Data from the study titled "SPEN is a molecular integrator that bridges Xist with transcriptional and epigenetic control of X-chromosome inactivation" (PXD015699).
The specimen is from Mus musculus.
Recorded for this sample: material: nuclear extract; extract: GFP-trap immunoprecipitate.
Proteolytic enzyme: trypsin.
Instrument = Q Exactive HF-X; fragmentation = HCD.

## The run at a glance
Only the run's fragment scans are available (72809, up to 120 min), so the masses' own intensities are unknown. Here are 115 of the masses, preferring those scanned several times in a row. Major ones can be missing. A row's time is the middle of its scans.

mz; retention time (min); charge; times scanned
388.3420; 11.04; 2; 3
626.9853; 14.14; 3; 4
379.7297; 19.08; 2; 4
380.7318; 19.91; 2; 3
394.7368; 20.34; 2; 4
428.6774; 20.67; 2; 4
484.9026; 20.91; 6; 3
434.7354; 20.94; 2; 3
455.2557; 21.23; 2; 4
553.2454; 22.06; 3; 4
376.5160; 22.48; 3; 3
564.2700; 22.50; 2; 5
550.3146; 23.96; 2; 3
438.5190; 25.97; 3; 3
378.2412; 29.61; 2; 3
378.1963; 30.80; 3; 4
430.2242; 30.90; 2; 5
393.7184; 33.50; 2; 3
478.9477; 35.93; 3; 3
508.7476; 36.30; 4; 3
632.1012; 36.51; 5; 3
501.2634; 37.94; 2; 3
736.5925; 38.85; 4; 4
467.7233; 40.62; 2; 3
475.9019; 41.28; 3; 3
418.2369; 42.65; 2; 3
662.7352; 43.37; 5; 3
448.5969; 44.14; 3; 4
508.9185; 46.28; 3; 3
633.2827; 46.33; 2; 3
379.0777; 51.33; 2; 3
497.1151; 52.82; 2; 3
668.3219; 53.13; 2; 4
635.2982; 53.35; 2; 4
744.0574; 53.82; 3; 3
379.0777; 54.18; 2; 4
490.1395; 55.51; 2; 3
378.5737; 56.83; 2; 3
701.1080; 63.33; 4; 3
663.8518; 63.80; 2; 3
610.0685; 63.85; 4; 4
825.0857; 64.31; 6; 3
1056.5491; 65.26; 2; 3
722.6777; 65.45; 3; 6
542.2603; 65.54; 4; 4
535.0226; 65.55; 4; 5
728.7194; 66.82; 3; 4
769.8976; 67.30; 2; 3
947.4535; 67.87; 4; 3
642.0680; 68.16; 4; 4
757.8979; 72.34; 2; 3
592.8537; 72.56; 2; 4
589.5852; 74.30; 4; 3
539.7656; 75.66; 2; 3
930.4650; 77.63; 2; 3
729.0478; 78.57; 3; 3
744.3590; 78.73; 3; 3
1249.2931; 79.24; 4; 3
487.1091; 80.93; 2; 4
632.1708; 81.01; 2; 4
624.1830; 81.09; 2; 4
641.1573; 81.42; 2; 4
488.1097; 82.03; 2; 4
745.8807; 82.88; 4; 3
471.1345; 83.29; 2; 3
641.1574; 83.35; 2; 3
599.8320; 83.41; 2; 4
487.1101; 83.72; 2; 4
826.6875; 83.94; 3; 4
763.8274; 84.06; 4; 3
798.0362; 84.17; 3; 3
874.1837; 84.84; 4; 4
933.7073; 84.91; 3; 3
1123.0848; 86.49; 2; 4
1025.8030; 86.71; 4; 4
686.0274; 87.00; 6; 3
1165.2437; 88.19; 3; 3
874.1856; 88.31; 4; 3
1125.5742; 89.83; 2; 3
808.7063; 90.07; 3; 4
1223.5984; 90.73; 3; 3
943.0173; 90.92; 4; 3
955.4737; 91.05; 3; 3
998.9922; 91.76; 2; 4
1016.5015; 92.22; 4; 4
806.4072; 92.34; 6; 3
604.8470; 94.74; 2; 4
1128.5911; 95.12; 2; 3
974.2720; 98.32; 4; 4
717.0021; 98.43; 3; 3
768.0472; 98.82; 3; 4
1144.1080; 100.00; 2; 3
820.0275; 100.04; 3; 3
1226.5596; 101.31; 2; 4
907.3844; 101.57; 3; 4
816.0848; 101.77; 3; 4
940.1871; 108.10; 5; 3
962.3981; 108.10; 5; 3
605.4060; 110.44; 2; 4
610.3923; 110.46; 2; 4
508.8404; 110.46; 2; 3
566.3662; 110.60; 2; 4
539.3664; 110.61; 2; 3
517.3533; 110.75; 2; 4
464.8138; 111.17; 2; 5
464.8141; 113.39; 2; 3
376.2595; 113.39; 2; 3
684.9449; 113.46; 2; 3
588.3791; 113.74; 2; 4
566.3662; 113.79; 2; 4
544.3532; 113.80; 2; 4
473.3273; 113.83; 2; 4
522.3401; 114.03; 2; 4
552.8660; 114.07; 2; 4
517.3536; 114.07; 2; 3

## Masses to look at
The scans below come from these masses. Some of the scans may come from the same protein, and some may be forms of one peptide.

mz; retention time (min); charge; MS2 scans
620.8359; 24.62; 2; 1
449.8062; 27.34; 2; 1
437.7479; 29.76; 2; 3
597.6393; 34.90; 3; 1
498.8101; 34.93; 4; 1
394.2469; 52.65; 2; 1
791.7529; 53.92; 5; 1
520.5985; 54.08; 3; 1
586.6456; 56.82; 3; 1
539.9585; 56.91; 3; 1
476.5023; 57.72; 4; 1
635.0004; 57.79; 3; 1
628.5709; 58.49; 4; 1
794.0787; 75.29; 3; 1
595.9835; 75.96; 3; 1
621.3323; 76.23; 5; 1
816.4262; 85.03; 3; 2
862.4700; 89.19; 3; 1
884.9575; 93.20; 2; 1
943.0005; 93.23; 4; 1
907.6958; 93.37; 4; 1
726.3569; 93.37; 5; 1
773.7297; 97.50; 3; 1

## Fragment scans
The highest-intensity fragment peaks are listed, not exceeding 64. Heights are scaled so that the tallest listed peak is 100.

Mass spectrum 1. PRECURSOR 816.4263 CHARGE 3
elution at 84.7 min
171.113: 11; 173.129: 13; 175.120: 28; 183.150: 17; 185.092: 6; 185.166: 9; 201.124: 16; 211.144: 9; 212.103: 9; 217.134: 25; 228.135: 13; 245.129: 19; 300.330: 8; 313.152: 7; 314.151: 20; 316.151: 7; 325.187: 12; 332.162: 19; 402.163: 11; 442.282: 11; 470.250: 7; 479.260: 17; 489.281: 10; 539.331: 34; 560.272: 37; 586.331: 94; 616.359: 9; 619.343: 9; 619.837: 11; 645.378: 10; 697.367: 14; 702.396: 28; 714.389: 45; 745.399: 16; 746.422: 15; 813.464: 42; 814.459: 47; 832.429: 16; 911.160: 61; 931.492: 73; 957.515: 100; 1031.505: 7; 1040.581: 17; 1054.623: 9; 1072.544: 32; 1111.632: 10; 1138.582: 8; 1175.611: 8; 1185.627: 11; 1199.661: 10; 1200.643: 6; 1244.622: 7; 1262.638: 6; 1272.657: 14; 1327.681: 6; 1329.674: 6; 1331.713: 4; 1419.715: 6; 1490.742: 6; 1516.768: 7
Annotation: 645.378 y_6; 746.422 y_7 +T; 957.515 y_9 +PN; 479.260 y_9²⁺; 1072.544 y_10 +D; 1185.627 y_11 +L; 1272.657 y_12 +S; 1419.715 y_13 +F; 1516.768 y_14 +P; 616.359 b_6; 745.399 b_7 +E; 832.429 b_8 +S; 931.492 b_9 +V; 1175.611 b_11 +PF; 1262.638 b_12 +S; 1490.742 b_14 +LD; 470.250 y_9-H2O²⁺; 1244.622 b_12-H2O; 313.152 int(PNT); 314.151 int(PFS-H2O); 316.151 int(SVE); 332.162 int(PFS); 560.272 int(PFSLD)
Candidate sequences:
* KMLGSVESVPFSLDPNTAAGWLK, 0.99
Protein: E3 ubiquitin-protein ligase TRIM35 (Trim35, Q8C006)

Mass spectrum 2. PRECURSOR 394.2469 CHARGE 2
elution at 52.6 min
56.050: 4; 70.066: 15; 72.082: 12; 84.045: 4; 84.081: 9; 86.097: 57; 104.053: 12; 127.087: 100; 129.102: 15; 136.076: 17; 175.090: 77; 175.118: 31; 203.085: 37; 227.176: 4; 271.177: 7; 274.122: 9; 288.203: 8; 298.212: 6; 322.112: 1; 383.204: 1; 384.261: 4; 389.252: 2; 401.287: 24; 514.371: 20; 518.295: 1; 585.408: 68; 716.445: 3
Annotation: 175.118 y_1 +R; 288.203 y_2 +L; 401.287 y_3 +L; 514.371 y_4 +I; 585.408 y_5 +A; 716.445 y_6 +M; 203.085 b_2 +AM; 274.122 b_3 +A; 271.177 y_2-NH3; 384.261 y_3-NH3; 175.090 a_2; 227.176 int(IL); 298.212 int(AIL); 86.097 immonium L/I; 104.053 immonium M
Candidate sequences:
* AMAILLR, 0.99
Protein: Double-stranded RNA-specific adenosine deaminase (Adar, Q99MU3)

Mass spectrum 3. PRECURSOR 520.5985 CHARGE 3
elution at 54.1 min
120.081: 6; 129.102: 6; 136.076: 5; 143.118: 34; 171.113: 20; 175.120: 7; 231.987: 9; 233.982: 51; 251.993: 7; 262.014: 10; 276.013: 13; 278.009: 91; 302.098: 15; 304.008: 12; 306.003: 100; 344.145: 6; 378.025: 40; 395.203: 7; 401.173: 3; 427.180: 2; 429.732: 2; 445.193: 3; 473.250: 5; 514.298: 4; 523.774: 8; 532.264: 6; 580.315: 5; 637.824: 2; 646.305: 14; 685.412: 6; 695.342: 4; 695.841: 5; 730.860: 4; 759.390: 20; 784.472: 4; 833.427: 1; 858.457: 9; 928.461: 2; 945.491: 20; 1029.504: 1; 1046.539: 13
Annotation: 175.120 y_1 +R; 395.203 y_3 +GY; 532.264 y_4 +H; 646.305 y_5 +N; 759.390 y_6 +I; 858.457 y_7 +V; 429.732 y_7²⁺; 945.491 y_8 +S; 473.250 y_8²⁺; 1046.539 y_9 +T; 523.774 y_9²⁺; 580.315 y_10²⁺ +L; 637.824 y_11²⁺ +D; 695.342 y_12²⁺ +D; 730.860 y_13²⁺ +A; 171.113 b_2 +VA; 928.461 y_8-NH3; 1029.504 y_9-NH3; 143.118 a_2; 302.098 int(ADD); 344.145 int(DDL); 445.193 int(DDLT); 136.076 immonium Y; 695.841 y_12²⁺ 13C
Candidate sequences:
* VADDLTSVINHGYR, 0.99
Protein: E3 ubiquitin-protein ligase TRIM35 (Trim35, Q8C006)

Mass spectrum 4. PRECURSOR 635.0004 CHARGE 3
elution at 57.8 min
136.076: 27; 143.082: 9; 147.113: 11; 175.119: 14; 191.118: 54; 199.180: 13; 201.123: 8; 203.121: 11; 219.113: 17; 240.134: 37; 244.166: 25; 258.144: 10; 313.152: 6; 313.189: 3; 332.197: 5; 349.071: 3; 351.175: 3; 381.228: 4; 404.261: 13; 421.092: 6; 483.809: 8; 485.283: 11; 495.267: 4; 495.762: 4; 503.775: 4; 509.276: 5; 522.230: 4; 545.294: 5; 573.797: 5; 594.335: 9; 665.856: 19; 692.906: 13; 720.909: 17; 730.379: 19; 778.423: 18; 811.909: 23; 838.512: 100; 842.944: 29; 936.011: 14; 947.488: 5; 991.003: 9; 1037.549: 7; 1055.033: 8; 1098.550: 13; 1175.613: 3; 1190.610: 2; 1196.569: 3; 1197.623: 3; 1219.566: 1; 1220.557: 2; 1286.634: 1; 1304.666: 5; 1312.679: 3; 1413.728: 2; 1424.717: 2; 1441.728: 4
Annotation: 147.113 y_1 +K; 244.166 y_2 +P; 381.228 y_3 +H; 191.118 y_3²⁺; 495.267 y_4 +N; 594.335 y_5 +V; 720.909 y_12²⁺; 778.423 y_13²⁺ +D; 842.944 y_14²⁺ +E; 219.113 b_2 +AF; 1196.569 b_10; 351.175 int(VNH); 136.076 immonium Y
Candidate sequences:
* AFEDGLRYPFIVNHPK, 0.99
Protein: Double-stranded RNA-specific adenosine deaminase (Adar, Q99MU3)

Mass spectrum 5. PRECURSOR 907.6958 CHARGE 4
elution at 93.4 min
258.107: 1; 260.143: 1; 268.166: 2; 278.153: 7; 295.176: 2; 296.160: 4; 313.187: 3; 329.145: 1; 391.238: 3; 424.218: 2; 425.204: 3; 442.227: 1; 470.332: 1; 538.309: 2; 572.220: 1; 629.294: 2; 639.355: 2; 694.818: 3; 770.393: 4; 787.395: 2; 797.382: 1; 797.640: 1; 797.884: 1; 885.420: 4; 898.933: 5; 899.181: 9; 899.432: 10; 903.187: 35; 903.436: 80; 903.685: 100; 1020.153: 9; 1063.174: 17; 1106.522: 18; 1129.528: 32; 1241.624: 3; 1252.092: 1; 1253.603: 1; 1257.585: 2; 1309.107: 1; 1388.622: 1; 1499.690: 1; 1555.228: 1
Annotation: 278.153 y_2 +MK; 391.238 y_3 +L; 538.309 y_4 +F; 639.355 y_5 +T; 770.393 y_6 +M; 885.420 y_7 +D; 1257.585 y_10 +KED; 629.294 y_10²⁺; 1388.622 y_11 +M; 694.818 y_11²⁺; 1020.153 y_25³⁺; 1129.528 y_28³⁺ +AEQ; 313.187 b_3 +QLA; 442.227 b_4 +E; 260.143 y_2-H2O; 295.176 b_3-H2O; 296.160 b_3-NH3; 424.218 b_4-H2O; 425.204 b_4-NH3; 1241.624 b_21-NH3²⁺; 903.187 precursor-H2O⁴⁺; 903.436 precursor-NH3⁴⁺; 258.107 int(EQ); 329.145 int(AEQ); 903.685 precursor-NH3⁴⁺ 13C
Candidate sequences:
* QLAEQTEALAREIERLQMEMKEDDMTFLMK, 0.90
Protein: E3 ubiquitin-protein ligase TRIM35 (Trim35, Q8C006)

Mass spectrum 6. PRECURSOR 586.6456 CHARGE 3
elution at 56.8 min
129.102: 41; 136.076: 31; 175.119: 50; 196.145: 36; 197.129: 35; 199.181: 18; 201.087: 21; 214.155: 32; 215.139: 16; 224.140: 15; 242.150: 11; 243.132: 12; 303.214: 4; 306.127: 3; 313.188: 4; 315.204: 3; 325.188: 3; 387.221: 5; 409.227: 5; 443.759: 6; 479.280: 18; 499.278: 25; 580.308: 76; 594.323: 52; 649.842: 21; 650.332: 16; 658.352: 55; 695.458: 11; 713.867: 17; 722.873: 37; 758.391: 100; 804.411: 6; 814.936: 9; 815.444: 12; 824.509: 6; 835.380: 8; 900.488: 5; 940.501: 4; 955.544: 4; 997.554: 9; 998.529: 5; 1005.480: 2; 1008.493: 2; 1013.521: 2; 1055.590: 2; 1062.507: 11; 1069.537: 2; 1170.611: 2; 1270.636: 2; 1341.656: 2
Annotation: 175.119 y_1 +R; 387.221 y_6²⁺; 443.759 y_7²⁺ +L; 479.280 y_8²⁺ +A; 594.323 y_10²⁺ +TE; 658.352 y_11²⁺ +Q; 722.873 y_12²⁺ +E; 758.391 y_13²⁺ +A; 814.936 y_14²⁺ +L; 242.150 b_2 +QL; 313.188 b_3 +A; 1170.611 y_10-NH3; 649.842 y_11-NH3²⁺; 713.867 y_12-H2O²⁺; 224.140 b_2-H2O; 214.155 a_2; 580.308 precursor-H2O³⁺; 201.087 int(AE); 215.139 int(EI-CO); 243.132 int(EI); 815.444 y_14²⁺ 13C
Candidate sequences:
* QLAEQTEALAREIER selected as M+1, 0.99
Protein: E3 ubiquitin-protein ligase TRIM35 (Trim35, Q8C006)

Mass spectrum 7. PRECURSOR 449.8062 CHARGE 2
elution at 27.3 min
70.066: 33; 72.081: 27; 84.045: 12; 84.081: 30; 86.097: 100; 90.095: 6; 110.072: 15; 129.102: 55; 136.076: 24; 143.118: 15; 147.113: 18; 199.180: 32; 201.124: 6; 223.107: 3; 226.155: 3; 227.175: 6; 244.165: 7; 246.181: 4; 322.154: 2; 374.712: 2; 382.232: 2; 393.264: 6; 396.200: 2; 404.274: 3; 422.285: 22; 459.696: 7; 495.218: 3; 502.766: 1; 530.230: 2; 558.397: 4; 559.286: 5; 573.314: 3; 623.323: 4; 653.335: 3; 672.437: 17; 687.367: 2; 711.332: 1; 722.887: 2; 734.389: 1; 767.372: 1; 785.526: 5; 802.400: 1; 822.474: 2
Annotation: 422.285 y_4; 558.397 y_5 +K[Label:13C(6)15N(2)]; 672.437 y_6 +N; 785.526 y_7 +L; 393.264 y_7²⁺; 227.175 b_2 +IL; 404.274 y_4-H2O; 199.180 a_2; 70.066 immonium P; 86.097 immonium L/I
Candidate sequences:
* ILNK[Label:13C(6)15N(2)]PGLK[Label:13C(6)15N(2)], 0.70
* LLNK[Label:13C(6)15N(2)]PGLK[Label:13C(6)15N(2)], 0.25
Mass alone cannot separate the I and L versions.
Protein: Aldo-keto reductase family 1 member B1 (Akr1b1, P45376) (or a close relative)

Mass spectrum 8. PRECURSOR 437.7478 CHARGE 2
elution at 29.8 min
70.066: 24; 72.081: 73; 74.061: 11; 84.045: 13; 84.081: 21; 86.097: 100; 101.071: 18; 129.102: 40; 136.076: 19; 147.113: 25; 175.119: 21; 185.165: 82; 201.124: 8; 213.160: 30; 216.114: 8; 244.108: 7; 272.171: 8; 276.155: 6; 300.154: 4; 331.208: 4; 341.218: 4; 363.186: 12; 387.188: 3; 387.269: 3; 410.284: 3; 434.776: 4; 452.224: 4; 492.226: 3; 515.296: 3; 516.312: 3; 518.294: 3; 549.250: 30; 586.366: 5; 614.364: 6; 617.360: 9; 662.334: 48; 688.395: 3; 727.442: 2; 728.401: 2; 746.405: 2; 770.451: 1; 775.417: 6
Annotation: 147.113 y_1 +K; 276.155 y_2 +E; 363.186 y_3 +S; 492.226 y_4 +E; 549.250 y_5 +G; 662.334 y_6 +I; 775.417 y_7 +L; 213.160 b_2 +VL; 129.102 y_1-H2O; 185.165 a_2; 300.154 int(IGE); 387.188 int(IGES); 72.081 immonium V; 84.045 immonium E-H2O; 84.081 immonium K-NH3; 86.097 immonium L/I
Candidate sequences:
* VLIGESEK, 0.99
Protein: Double-stranded RNA-specific adenosine deaminase (Adar, Q99MU3)

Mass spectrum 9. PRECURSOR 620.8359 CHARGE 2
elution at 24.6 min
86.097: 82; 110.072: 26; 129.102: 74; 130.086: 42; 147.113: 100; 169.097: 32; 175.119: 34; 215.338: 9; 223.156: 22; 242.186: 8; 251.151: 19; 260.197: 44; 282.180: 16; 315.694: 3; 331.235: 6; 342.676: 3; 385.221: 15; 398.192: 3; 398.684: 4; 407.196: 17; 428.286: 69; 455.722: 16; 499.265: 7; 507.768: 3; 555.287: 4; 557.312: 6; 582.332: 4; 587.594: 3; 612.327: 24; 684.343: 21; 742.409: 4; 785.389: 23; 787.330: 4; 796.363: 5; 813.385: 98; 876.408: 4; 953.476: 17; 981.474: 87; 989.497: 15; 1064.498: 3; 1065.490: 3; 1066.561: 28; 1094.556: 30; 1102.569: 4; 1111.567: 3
Annotation: 147.113 y_1 +K; 260.197 y_2 +I; 331.235 y_3 +A; 428.286 y_4 +P; 742.409 y_7 +GQE; 385.221 b_3 +RVE; 499.265 b_4 +N; 684.343 b_6 +GQ; 342.676 b_6²⁺; 813.385 b_7 +E; 407.196 b_7²⁺; 455.722 b_8²⁺ +P; 981.474 b_9 +A; 1094.556 b_10 +I; 129.102 y_1-H2O; 130.086 y_1-NH3; 242.186 y_2-H2O; 1066.561 y_10-H2O; 796.363 b_7-NH3; 398.192 b_7-H2O²⁺; 398.684 b_7-NH3²⁺; 785.389 a_7; 953.476 a_9; 612.327 precursor-NH3²⁺; 169.097 int(PA); 282.180 int(PAI); 86.097 immonium L/I
Candidate sequences:
* RVENGQEPAIK, 0.99
Protein: Double-stranded RNA-specific adenosine deaminase (Adar, Q99MU3)

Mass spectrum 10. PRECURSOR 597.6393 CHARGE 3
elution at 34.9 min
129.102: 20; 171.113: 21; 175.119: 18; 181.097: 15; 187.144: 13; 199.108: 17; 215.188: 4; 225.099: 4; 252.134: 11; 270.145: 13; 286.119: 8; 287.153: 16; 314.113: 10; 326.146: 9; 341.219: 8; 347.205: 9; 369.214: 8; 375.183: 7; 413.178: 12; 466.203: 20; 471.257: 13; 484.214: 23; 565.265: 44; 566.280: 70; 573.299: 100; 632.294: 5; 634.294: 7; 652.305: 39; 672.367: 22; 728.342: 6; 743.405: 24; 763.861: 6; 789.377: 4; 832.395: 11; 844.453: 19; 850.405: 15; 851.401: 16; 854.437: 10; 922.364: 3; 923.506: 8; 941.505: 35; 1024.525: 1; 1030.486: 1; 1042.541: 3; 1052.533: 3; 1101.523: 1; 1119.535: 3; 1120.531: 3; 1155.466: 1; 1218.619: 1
Annotation: 175.119 y_1 +R; 347.205 y_3 +AT; 573.299 y_5 +PE; 287.153 y_5²⁺; 672.367 y_6 +V; 743.405 y_7 +A; 844.453 y_8 +T; 941.505 y_9 +P; 471.257 y_9²⁺; 326.146 b_3 +STH; 413.178 b_4 +S; 484.214 b_5 +A; 652.305 b_7 +PA; 375.183 b_8²⁺ +P; 850.405 b_9 +T; 1119.535 b_12 +PTA; 1218.619 b_13 +V; 466.203 b_5-H2O; 634.294 b_7-H2O; 832.395 b_9-H2O; 1030.486 b_11-H2O; 1101.523 b_12-H2O; 171.113 int(AV); 181.097 int(PT-H2O); 199.108 int(PT); 225.099 int(HS); 252.134 int(APT-H2O); 270.145 int(APT); 369.214 int(PTAV); 851.401 b_9 13C; 1120.531 b_12 13C
Candidate sequences:
* STHSAPAPTPTAVPEATR, 0.99
Protein: Double-stranded RNA-specific adenosine deaminase (Adar, Q99MU3)

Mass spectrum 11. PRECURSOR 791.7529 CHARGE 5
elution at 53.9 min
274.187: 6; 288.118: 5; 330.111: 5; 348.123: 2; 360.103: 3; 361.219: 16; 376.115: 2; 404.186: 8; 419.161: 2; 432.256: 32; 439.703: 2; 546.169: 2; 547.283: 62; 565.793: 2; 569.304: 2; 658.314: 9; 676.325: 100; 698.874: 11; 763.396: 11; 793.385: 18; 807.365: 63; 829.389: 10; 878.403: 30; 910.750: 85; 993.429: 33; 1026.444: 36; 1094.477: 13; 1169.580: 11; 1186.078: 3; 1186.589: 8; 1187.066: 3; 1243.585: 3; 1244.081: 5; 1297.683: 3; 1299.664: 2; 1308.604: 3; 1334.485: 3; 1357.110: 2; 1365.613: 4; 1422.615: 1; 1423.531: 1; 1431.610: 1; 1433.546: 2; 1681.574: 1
Annotation: 274.187 y_2 +VR; 361.219 y_3 +S; 432.256 y_4 +A; 547.283 y_5 +D; 676.325 y_6 +E; 807.365 y_7 +M; 404.186 y_7²⁺; 878.403 y_8 +A; 439.703 y_8²⁺; 993.429 y_9 +D; 1094.477 y_10 +T; 1169.580 b_10; 1297.683 b_11 +K; 698.874 b_12²⁺ +V; 763.396 b_13²⁺ +E; 1243.585 b_22²⁺; 829.389 b_22³⁺; 1365.613 b_24²⁺ +ED; 910.750 b_24³⁺; 1026.444 b_27³⁺ +MTD; 658.314 y_6-H2O; 1357.110 b_24-NH3²⁺; 1422.615 b_25-NH3²⁺; 288.118 int(TDA); 330.111 int(DMT-H2O); 348.123 int(DMT); 360.103 int(DED); 376.115 int(EDM); 419.161 int(MTDA); 1244.081 b_22²⁺ 13C
Candidate sequences:
* LIIREEEDGNKVEEEDGTKGEDEDMTDAMEDASVR, 0.90
Protein: RRP12-like protein (Rrp12, Q6P5B0)

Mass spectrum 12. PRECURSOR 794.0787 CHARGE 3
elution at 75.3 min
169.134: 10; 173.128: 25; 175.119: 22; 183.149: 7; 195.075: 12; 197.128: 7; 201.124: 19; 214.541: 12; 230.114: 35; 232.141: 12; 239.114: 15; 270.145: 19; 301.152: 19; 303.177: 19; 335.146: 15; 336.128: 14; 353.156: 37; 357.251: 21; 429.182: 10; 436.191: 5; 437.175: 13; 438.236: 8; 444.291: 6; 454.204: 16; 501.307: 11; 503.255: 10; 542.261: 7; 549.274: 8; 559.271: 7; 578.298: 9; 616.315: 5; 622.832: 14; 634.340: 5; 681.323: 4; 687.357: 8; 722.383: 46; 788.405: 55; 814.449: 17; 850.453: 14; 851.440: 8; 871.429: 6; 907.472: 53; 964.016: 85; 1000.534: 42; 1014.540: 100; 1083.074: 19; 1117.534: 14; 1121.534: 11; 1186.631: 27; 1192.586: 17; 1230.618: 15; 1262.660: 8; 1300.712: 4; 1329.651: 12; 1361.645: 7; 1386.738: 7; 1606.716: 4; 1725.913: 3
Annotation: 175.119 y_1 +R; 303.177 y_3 +GA; 503.255 y_5 +AE; 622.832 y_11²⁺; 687.357 y_12²⁺ +E; 850.453 y_15²⁺ +NLV; 907.472 y_16²⁺ +N; 964.016 y_17²⁺ +L; 1014.540 y_18²⁺ +T; 1083.074 y_19²⁺ +H; 722.383 y_19³⁺; 353.156 b_3 +TNH; 454.204 b_4 +T; 681.323 b_6 +LN; 335.146 b_3-H2O; 336.128 b_3-NH3; 436.191 b_4-H2O; 437.175 b_4-NH3; 549.274 b_5-H2O; 788.405 precursor-NH3³⁺; 239.114 int(HT)
Candidate sequences:
* TNHTLNNLVETLLREEAEGAR, 0.99
Protein: E3 ubiquitin-protein ligase TRIM35 (Trim35, Q8C006)

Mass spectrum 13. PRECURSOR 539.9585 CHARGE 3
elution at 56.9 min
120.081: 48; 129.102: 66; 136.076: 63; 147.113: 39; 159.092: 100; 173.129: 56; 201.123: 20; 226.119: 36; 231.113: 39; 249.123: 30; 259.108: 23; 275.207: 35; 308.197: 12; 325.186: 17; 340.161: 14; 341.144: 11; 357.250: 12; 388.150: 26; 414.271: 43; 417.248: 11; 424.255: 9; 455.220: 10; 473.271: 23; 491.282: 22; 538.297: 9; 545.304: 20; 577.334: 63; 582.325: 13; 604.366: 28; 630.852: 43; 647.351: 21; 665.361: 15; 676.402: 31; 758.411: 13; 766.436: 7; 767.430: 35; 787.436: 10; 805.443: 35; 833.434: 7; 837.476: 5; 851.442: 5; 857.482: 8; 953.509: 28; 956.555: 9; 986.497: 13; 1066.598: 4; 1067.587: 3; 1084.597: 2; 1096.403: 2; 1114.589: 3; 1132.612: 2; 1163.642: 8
Annotation: 147.113 y_1 +K; 275.207 y_2 +K; 491.282 y_4 +TD; 604.366 y_5 +L; 767.430 y_6 +Y; 953.509 y_7 +W; 1066.598 y_8 +I; 1163.642 y_9 +P; 582.325 y_9²⁺; 630.852 y_10²⁺ +P; 455.220 b_5; 665.361 b_7 +PI; 851.442 b_8 +W; 129.102 y_1-H2O; 473.271 y_4-H2O; 340.161 b_4-H2O; 341.144 b_4-NH3; 647.351 b_7-H2O; 833.434 b_8-H2O; 308.197 int(PPI); 136.076 immonium Y; 159.092 immonium W
Candidate sequences:
* QGATPPIWYLTDKK, 0.99
Protein: Double-stranded RNA-specific adenosine deaminase (Adar, Q99MU3)

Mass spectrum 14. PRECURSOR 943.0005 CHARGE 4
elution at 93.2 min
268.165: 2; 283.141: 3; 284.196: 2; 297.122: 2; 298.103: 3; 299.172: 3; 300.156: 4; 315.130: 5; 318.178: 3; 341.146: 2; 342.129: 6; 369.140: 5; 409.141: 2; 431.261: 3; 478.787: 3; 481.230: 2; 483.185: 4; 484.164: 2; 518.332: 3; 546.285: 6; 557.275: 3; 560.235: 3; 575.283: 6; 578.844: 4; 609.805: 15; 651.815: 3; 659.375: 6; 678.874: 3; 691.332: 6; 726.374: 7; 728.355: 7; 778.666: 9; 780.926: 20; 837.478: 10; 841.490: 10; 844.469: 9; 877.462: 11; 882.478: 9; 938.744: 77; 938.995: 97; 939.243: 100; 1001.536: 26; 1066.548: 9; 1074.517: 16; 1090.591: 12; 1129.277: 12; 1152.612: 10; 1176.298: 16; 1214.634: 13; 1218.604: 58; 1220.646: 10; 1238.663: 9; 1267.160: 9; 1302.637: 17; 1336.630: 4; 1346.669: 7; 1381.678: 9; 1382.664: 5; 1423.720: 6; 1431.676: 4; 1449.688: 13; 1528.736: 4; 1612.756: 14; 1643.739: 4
Annotation: 478.787 y_9²⁺; 578.844 y_11²⁺ +VT; 678.874 y_13²⁺ +AE; 780.926 y_15²⁺ +GF; 837.478 y_16²⁺ +L; 1001.536 y_19²⁺ +AEQ; 882.478 y_25³⁺; 315.130 b_3 +QDA; 841.490 y_8-H2O; 297.122 b_3-H2O; 298.103 b_3-NH3; 369.140 b_4-NH3; 483.185 b_5-H2O; 484.164 b_5-NH3; 1220.646 b_12-NH3; 938.744 precursor-NH3⁴⁺; 284.196 int(LIG); 299.172 int(QLG); 300.156 int(IGE); 938.995 precursor-NH3⁴⁺ 13C; 939.243 precursor-NH3⁴⁺ 13C2
Candidate sequences:
* QDAADAALRVLIGESEKAEQLGFAEVTPVTGASLRR, 0.60
* something else, 0.40
Protein: Double-stranded RNA-specific adenosine deaminase (Adar, Q99MU3), if the peptide is right

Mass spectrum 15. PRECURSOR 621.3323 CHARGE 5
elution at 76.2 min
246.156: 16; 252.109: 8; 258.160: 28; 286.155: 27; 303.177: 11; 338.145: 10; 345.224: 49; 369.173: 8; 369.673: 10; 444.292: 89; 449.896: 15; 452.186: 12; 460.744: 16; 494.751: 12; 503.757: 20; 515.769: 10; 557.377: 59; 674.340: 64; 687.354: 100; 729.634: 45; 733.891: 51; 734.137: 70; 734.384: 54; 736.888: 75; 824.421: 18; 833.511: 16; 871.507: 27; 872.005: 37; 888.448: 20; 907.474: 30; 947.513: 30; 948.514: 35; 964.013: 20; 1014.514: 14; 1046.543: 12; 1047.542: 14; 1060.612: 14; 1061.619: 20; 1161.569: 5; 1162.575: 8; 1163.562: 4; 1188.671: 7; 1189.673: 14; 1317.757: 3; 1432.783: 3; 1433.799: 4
Relative to scan 12, this peptide measures about 722.41 Da heavier. Recurring here: that scan's y_3, y_12²⁺, y_16²⁺ and y_17²⁺.
Annotation: 246.156 y_2 +AR; 303.177 y_3 +G; 515.769 y_9²⁺; 687.354 y_12²⁺ +ETL; 736.888 y_13²⁺ +V; 907.474 y_16²⁺ +NNL; 964.013 y_17²⁺ +L
Candidate sequences:
* AVPGELRTNHTLNNLVETLLREEAEGAR, 0.90
Protein: E3 ubiquitin-protein ligase TRIM35 (Trim35, Q8C006)
Likely also present: VWEAHNPLVDKQIDQFLVVAR (4+, m/z 620.09): 286.155 b_2; 345.224 y_3; 444.292 y_4; 557.377 y_5; 1046.543 b_9; 1060.612 y_9; 1161.569 b_10; 1188.671 y_10

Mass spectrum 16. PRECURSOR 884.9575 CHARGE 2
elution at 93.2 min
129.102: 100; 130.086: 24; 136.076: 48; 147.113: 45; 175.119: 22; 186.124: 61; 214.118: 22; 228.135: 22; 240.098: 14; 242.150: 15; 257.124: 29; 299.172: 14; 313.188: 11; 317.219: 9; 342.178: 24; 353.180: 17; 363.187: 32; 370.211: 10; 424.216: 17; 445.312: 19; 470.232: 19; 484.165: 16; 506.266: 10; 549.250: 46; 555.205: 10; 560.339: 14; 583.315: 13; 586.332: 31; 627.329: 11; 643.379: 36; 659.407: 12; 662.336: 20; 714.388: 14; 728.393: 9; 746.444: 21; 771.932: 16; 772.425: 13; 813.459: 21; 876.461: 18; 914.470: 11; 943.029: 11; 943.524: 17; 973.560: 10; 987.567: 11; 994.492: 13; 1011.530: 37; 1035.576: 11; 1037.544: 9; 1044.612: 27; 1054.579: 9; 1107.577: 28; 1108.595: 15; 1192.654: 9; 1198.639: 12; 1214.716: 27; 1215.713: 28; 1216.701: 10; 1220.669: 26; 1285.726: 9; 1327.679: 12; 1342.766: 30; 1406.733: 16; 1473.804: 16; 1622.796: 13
Relative to scan 8, the neutral mass is about 894.42 Da heavier. Recurring here: that scan's y_1, y_3, y_5 and y_6. Shifted by that mass: that scan's b_2 to 1107.577 (b_11 here).
Annotation: 147.113 y_1 +K; 363.187 y_3 +SE; 549.250 y_5 +GE; 662.336 y_6 +I; 1214.716 y_11; 1285.726 y_12 +A; 643.379 y_12²⁺; 771.932 y_15²⁺ +AAD; 484.165 b_5; 555.205 b_6 +A; 994.492 b_10; 1107.577 b_11 +L; 1220.669 b_12 +I; 1406.733 b_14 +GE; 1622.796 b_16 +SE; 129.102 y_1-H2O; 130.086 y_1-NH3; 1215.713 y_11 13C
Candidate sequences:
* [Gln->pyro-Glu]-QDAADAALRVLIGESEK, 0.99
Protein: Double-stranded RNA-specific adenosine deaminase (Adar, Q99MU3)

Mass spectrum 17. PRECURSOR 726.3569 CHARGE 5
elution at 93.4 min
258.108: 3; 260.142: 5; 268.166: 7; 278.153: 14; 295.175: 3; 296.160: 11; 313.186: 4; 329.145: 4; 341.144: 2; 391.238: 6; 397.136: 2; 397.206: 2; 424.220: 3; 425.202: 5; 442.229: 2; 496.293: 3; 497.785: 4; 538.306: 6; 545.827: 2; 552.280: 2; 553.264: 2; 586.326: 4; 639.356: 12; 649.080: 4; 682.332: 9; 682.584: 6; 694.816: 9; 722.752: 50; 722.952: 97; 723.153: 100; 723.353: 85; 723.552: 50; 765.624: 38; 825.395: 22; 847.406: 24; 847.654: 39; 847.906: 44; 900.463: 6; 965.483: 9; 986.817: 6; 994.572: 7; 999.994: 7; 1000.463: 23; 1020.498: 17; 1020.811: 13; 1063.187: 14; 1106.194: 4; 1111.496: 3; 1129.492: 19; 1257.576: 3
Same neutral mass as scan 5, at another charge and at about the same time. Recurring here: that scan's b_3, b_4, y_2, y_3, y_4, y_5, y_10 and y_11²⁺.
Annotation: 278.153 y_2 +MK; 391.238 y_3 +L; 538.306 y_4 +F; 639.356 y_5 +T; 1129.492 y_9; 1257.576 y_10 +K; 694.816 y_11²⁺ +M; 313.186 b_3 +QLA; 442.229 b_4 +E; 260.142 y_2-H2O; 295.175 b_3-H2O; 296.160 b_3-NH3; 424.220 b_4-H2O; 425.202 b_4-NH3; 552.280 b_5-H2O; 553.264 b_5-NH3; 722.752 precursor-H2O⁵⁺; 722.952 precursor-NH3⁵⁺; 329.145 int(AEQ); 723.153 precursor-NH3⁵⁺ 13C; 723.353 precursor-NH3⁵⁺ 13C2; 723.552 precursor-NH3⁵⁺ 13C3
Candidate sequences:
* QLAEQTEALAREIERLQMEMKEDDMTFLMK, 0.90
Protein: E3 ubiquitin-protein ligase TRIM35 (Trim35, Q8C006)

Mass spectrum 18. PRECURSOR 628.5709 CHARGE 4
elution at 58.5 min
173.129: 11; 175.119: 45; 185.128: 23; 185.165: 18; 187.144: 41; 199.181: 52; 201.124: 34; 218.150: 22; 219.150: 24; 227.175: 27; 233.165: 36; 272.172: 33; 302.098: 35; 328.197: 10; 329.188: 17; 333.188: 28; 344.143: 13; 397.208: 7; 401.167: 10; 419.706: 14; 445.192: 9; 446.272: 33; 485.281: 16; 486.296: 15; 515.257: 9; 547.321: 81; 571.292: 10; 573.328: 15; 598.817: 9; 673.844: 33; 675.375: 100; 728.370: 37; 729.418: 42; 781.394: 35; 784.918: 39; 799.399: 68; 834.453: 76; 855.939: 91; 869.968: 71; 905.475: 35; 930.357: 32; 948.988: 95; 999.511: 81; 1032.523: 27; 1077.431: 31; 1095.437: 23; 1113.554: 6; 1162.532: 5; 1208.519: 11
Against scan 3, the neutral mass is about 951.48 Da heavier. Shared peaks include that scan's y_1. Shifted by that mass, divided by the ion's charge: scan 3's y_7²⁺ to 905.475 (y_15²⁺ here), y_8²⁺ to 948.988 (y_16²⁺ here), y_9²⁺ to 999.511 (y_17²⁺ here).
Annotation: 175.119 y_1 +R; 515.257 y_4 +NPE; 673.844 y_11²⁺; 799.399 y_13²⁺ +NH; 855.939 y_14²⁺ +I; 905.475 y_15²⁺ +V; 948.988 y_16²⁺ +S; 999.511 y_17²⁺ +T; 401.167 b_4; 302.098 int(ADD); 344.143 int(DDL); 445.192 int(DDLT)
Candidate sequences:
* VADDLTSVINHGYRVQVENPER, 0.90
Protein: E3 ubiquitin-protein ligase TRIM35 (Trim35, Q8C006)

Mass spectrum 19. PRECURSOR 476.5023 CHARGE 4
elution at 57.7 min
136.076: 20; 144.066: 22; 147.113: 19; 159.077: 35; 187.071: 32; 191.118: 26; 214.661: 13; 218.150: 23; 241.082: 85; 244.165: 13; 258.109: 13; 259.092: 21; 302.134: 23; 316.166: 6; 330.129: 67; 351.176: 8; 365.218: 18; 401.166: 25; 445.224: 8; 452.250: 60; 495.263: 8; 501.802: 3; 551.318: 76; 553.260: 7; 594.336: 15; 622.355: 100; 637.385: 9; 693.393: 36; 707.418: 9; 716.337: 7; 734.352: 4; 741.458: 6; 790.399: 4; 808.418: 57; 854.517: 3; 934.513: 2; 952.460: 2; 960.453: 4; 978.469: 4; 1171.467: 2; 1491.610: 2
The same neutral mass as scan 4, in a different charge state and at about the same time. Shared peaks include scan 4's y_1, y_2, y_3²⁺, y_4 and y_5.
Annotation: 147.113 y_1 +K; 244.165 y_2 +P; 191.118 y_3²⁺ +H; 495.263 y_4 +N; 594.336 y_5 +V; 707.418 y_6 +I; 952.460 b_8; 934.513 y_8-NH3; 136.076 immonium Y
Candidate sequences:
* AFEDGLRYPFIVNHPK, 0.90
Protein: Double-stranded RNA-specific adenosine deaminase (Adar, Q99MU3)

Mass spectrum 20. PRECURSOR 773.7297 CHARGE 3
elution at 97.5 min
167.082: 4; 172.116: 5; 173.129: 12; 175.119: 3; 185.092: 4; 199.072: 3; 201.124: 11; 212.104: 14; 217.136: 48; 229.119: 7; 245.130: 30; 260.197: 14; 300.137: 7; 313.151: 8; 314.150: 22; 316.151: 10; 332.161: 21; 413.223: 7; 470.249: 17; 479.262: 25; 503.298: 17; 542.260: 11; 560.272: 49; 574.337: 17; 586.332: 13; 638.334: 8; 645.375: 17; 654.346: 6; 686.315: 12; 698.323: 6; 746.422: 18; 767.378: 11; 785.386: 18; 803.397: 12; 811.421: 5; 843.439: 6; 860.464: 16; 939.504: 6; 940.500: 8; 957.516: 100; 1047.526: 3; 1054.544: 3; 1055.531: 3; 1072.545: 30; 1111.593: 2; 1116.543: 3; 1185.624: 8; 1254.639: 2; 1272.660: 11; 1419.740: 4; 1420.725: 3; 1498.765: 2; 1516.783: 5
Compared with scan 1, the neutral mass is about 128.09 Da lighter. Shared peaks include that scan's y_7, y_9, y_9²⁺, y_10, y_11, y_12, y_13 and y_14. Shifted by that mass: that scan's b_9 to 803.397 (b_8 here), b_11 to 1047.526 (b_10 here).
Annotation: 260.197 y_2 +LK; 503.298 y_4 +GW; 574.337 y_5 +A; 645.375 y_6 +A; 746.422 y_7 +T; 860.464 y_8 +N; 957.516 y_9 +P; 479.262 y_9²⁺; 1072.545 y_10 +D; 1185.624 y_11 +L; 1272.660 y_12 +S; 1419.740 y_13 +F; 1516.783 y_14 +P; 245.130 b_2 +ML; 803.397 b_8; 1047.526 b_10 +PF; 843.439 y_8-NH3; 939.504 y_9-H2O; 1254.639 y_12-H2O; 1498.765 y_14-H2O; 470.249 b_5-H2O; 686.315 b_7-H2O; 785.386 b_8-H2O; 1116.543 b_11-H2O; 217.136 a_2; 173.129 int(SL-CO); 201.124 int(SL); 212.104 int(PN); 229.119 int(VE); 313.151 int(PNT); 314.150 int(PFS-H2O); 316.151 int(SVE); 332.161 int(PFS); 560.272 int(PFSLD)
Candidate sequences:
* MLGSVESVPFSLDPNTAAGWLK, 0.99
Protein: E3 ubiquitin-protein ligase TRIM35 (Trim35, Q8C006)

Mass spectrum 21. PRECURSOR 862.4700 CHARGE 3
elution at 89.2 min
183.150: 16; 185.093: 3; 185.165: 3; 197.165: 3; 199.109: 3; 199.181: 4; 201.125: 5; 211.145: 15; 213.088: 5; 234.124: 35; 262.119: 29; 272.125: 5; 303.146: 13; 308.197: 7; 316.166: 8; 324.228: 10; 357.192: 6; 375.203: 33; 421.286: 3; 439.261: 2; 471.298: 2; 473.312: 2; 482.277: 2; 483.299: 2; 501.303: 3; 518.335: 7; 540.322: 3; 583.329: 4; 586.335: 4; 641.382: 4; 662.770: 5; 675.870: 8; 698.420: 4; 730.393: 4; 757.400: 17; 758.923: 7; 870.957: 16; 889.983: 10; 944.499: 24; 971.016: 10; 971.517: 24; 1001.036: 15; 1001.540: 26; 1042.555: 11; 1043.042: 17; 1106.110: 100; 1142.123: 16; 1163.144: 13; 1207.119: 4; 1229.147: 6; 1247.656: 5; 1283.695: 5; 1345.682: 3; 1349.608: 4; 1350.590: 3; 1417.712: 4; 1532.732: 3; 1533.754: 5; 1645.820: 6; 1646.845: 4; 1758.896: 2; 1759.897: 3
Annotation: 641.382 y_6; 583.329 y_12²⁺; 675.870 y_14²⁺ +GQ; 757.400 y_15²⁺ +Y; 870.957 y_17²⁺ +NL; 944.499 y_18²⁺ +F; 1001.036 y_19²⁺ +L; 1106.110 y_21²⁺ +PI; 262.119 b_2 +NF; 375.203 b_3 +L; 698.420 b_6 +PIL; 482.277 y_4-NH3; 357.192 b_3-H2O; 234.124 a_2; 183.150 int(LP-CO); 211.145 int(LP); 272.125 int(EAA); 324.228 int(LPI); 471.298 int(FLPI); 1001.540 y_19²⁺ 13C
Candidate sequences:
* NFLPILFNLYGQPVAAGEAAAPRR, 0.90
Protein: RRP12-like protein (Rrp12, Q6P5B0)

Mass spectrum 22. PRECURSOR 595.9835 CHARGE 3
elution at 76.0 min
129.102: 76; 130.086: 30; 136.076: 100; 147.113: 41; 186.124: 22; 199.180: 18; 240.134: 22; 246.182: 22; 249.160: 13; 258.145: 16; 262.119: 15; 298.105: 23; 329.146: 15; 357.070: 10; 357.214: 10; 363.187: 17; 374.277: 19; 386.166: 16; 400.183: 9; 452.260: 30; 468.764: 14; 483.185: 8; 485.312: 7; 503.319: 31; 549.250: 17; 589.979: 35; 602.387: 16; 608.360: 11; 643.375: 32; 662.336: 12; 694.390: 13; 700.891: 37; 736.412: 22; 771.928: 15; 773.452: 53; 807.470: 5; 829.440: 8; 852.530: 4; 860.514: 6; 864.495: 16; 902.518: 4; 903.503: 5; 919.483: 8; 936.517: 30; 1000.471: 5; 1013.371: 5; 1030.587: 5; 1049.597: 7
Against scan 16, the neutral mass is about 17.03 Da heavier. Shared peaks include that scan's y_1, y_3, y_5, y_6, y_12²⁺ and y_15²⁺.
Annotation: 147.113 y_1 +K; 363.187 y_3 +SE; 549.250 y_5 +GE; 662.336 y_6 +I; 1030.587 y_9 +RVL; 643.375 y_12²⁺ +AAL; 700.891 y_13²⁺ +D; 736.412 y_14²⁺ +A; 771.928 y_15²⁺ +A; 829.440 y_16²⁺ +D; 386.166 b_4; 129.102 y_1-H2O; 130.086 y_1-NH3; 258.145 y_2-H2O; 298.105 b_3-NH3; 483.185 b_5-H2O; 589.979 precursor-H2O³⁺; 329.146 int(AADA)
Candidate sequences:
* QDAADAALRVLIGESEK, 0.99
Protein: Double-stranded RNA-specific adenosine deaminase (Adar, Q99MU3)

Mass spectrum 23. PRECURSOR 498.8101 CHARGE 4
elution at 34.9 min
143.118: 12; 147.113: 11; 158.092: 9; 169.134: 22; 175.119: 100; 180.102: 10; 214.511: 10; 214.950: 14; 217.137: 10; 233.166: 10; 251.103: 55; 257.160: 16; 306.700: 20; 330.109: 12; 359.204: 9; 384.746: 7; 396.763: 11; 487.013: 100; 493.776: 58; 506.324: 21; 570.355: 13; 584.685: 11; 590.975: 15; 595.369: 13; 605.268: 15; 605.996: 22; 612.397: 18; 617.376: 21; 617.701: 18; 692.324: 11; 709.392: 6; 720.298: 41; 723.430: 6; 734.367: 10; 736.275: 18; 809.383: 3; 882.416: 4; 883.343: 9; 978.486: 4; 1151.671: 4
Annotation: 175.119 y_1 +R; 612.397 y_5; 306.700 y_5²⁺; 506.324 y_9²⁺; 570.355 y_10²⁺ +Q; 617.376 y_16³⁺; 158.092 y_1-NH3; 595.369 y_5-NH3; 169.134 b_3-H2O²⁺
Candidate sequences:
* K[Methyl]VLRDNIQGITKPAIRR, 0.80
* KVLR[Methyl]DNIQGITKPAIRR, 0.05
The doubt is over which residue is modified.
Protein: Histone H4 (H4c1, P62806)

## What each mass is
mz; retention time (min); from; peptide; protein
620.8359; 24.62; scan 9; RVENGQEPAIK; Adar
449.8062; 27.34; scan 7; ILNK[Label:13C(6)15N(2)]PGLK[Label:13C(6)15N(2)] (I or L uncertain); Akr1b1 (or a close relative)
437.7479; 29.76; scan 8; VLIGESEK; Adar
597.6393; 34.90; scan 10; STHSAPAPTPTAVPEATR; Adar
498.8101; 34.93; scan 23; K[Methyl]VLRDNIQGITKPAIRR (site uncertain); H4c1
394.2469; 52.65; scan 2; AMAILLR; Adar
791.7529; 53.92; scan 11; LIIREEEDGNKVEEEDGTKGEDEDMTDAMEDASVR; Rrp12
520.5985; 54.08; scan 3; VADDLTSVINHGYR; Trim35
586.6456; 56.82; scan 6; QLAEQTEALAREIER selected as M+1; Trim35
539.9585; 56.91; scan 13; QGATPPIWYLTDKK; Adar
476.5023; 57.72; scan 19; AFEDGLRYPFIVNHPK; Adar
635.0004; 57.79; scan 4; AFEDGLRYPFIVNHPK; Adar
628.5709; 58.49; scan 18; VADDLTSVINHGYRVQVENPER; Trim35
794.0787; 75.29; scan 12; TNHTLNNLVETLLREEAEGAR; Trim35
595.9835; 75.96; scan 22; QDAADAALRVLIGESEK; Adar
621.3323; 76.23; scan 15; AVPGELRTNHTLNNLVETLLREEAEGAR; Trim35
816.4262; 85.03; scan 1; KMLGSVESVPFSLDPNTAAGWLK; Trim35
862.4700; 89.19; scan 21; NFLPILFNLYGQPVAAGEAAAPRR; Rrp12
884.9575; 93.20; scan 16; [Gln->pyro-Glu]-QDAADAALRVLIGESEK; Adar
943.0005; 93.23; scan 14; QDAADAALRVLIGESEKAEQLGFAEVTPVTGASLRR (uncertain); Adar, if the peptide is right
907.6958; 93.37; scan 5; QLAEQTEALAREIERLQMEMKEDDMTFLMK; Trim35
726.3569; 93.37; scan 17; QLAEQTEALAREIERLQMEMKEDDMTFLMK; Trim35
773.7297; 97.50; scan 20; MLGSVESVPFSLDPNTAAGWLK; Trim35

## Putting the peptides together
- Scans 1, 3, 5, 6, 12, 15, 17, 18 and 20: 8 peptides of E3 ubiquitin-protein ligase TRIM35 (Trim35, Q8C006). These scans cover residues 64-91, 226-255 and 294-338 of its 501 residues.
- Scans 2, 4, 8, 9, 10, 13, 16, 19 and 22: 7 peptides of Double-stranded RNA-specific adenosine deaminase (Adar, Q99MU3). These scans cover residues 299-312, 321-338, 361-371, 518-524, 731-747 and 1039-1054 of its 1178 residues. Scan 14 may belong here too.
- Scans 11 and 21: 2 peptides of RRP12-like protein (Rrp12, Q6P5B0). These scans cover residues 689-712 and 1153-1187 of its 1295 residues.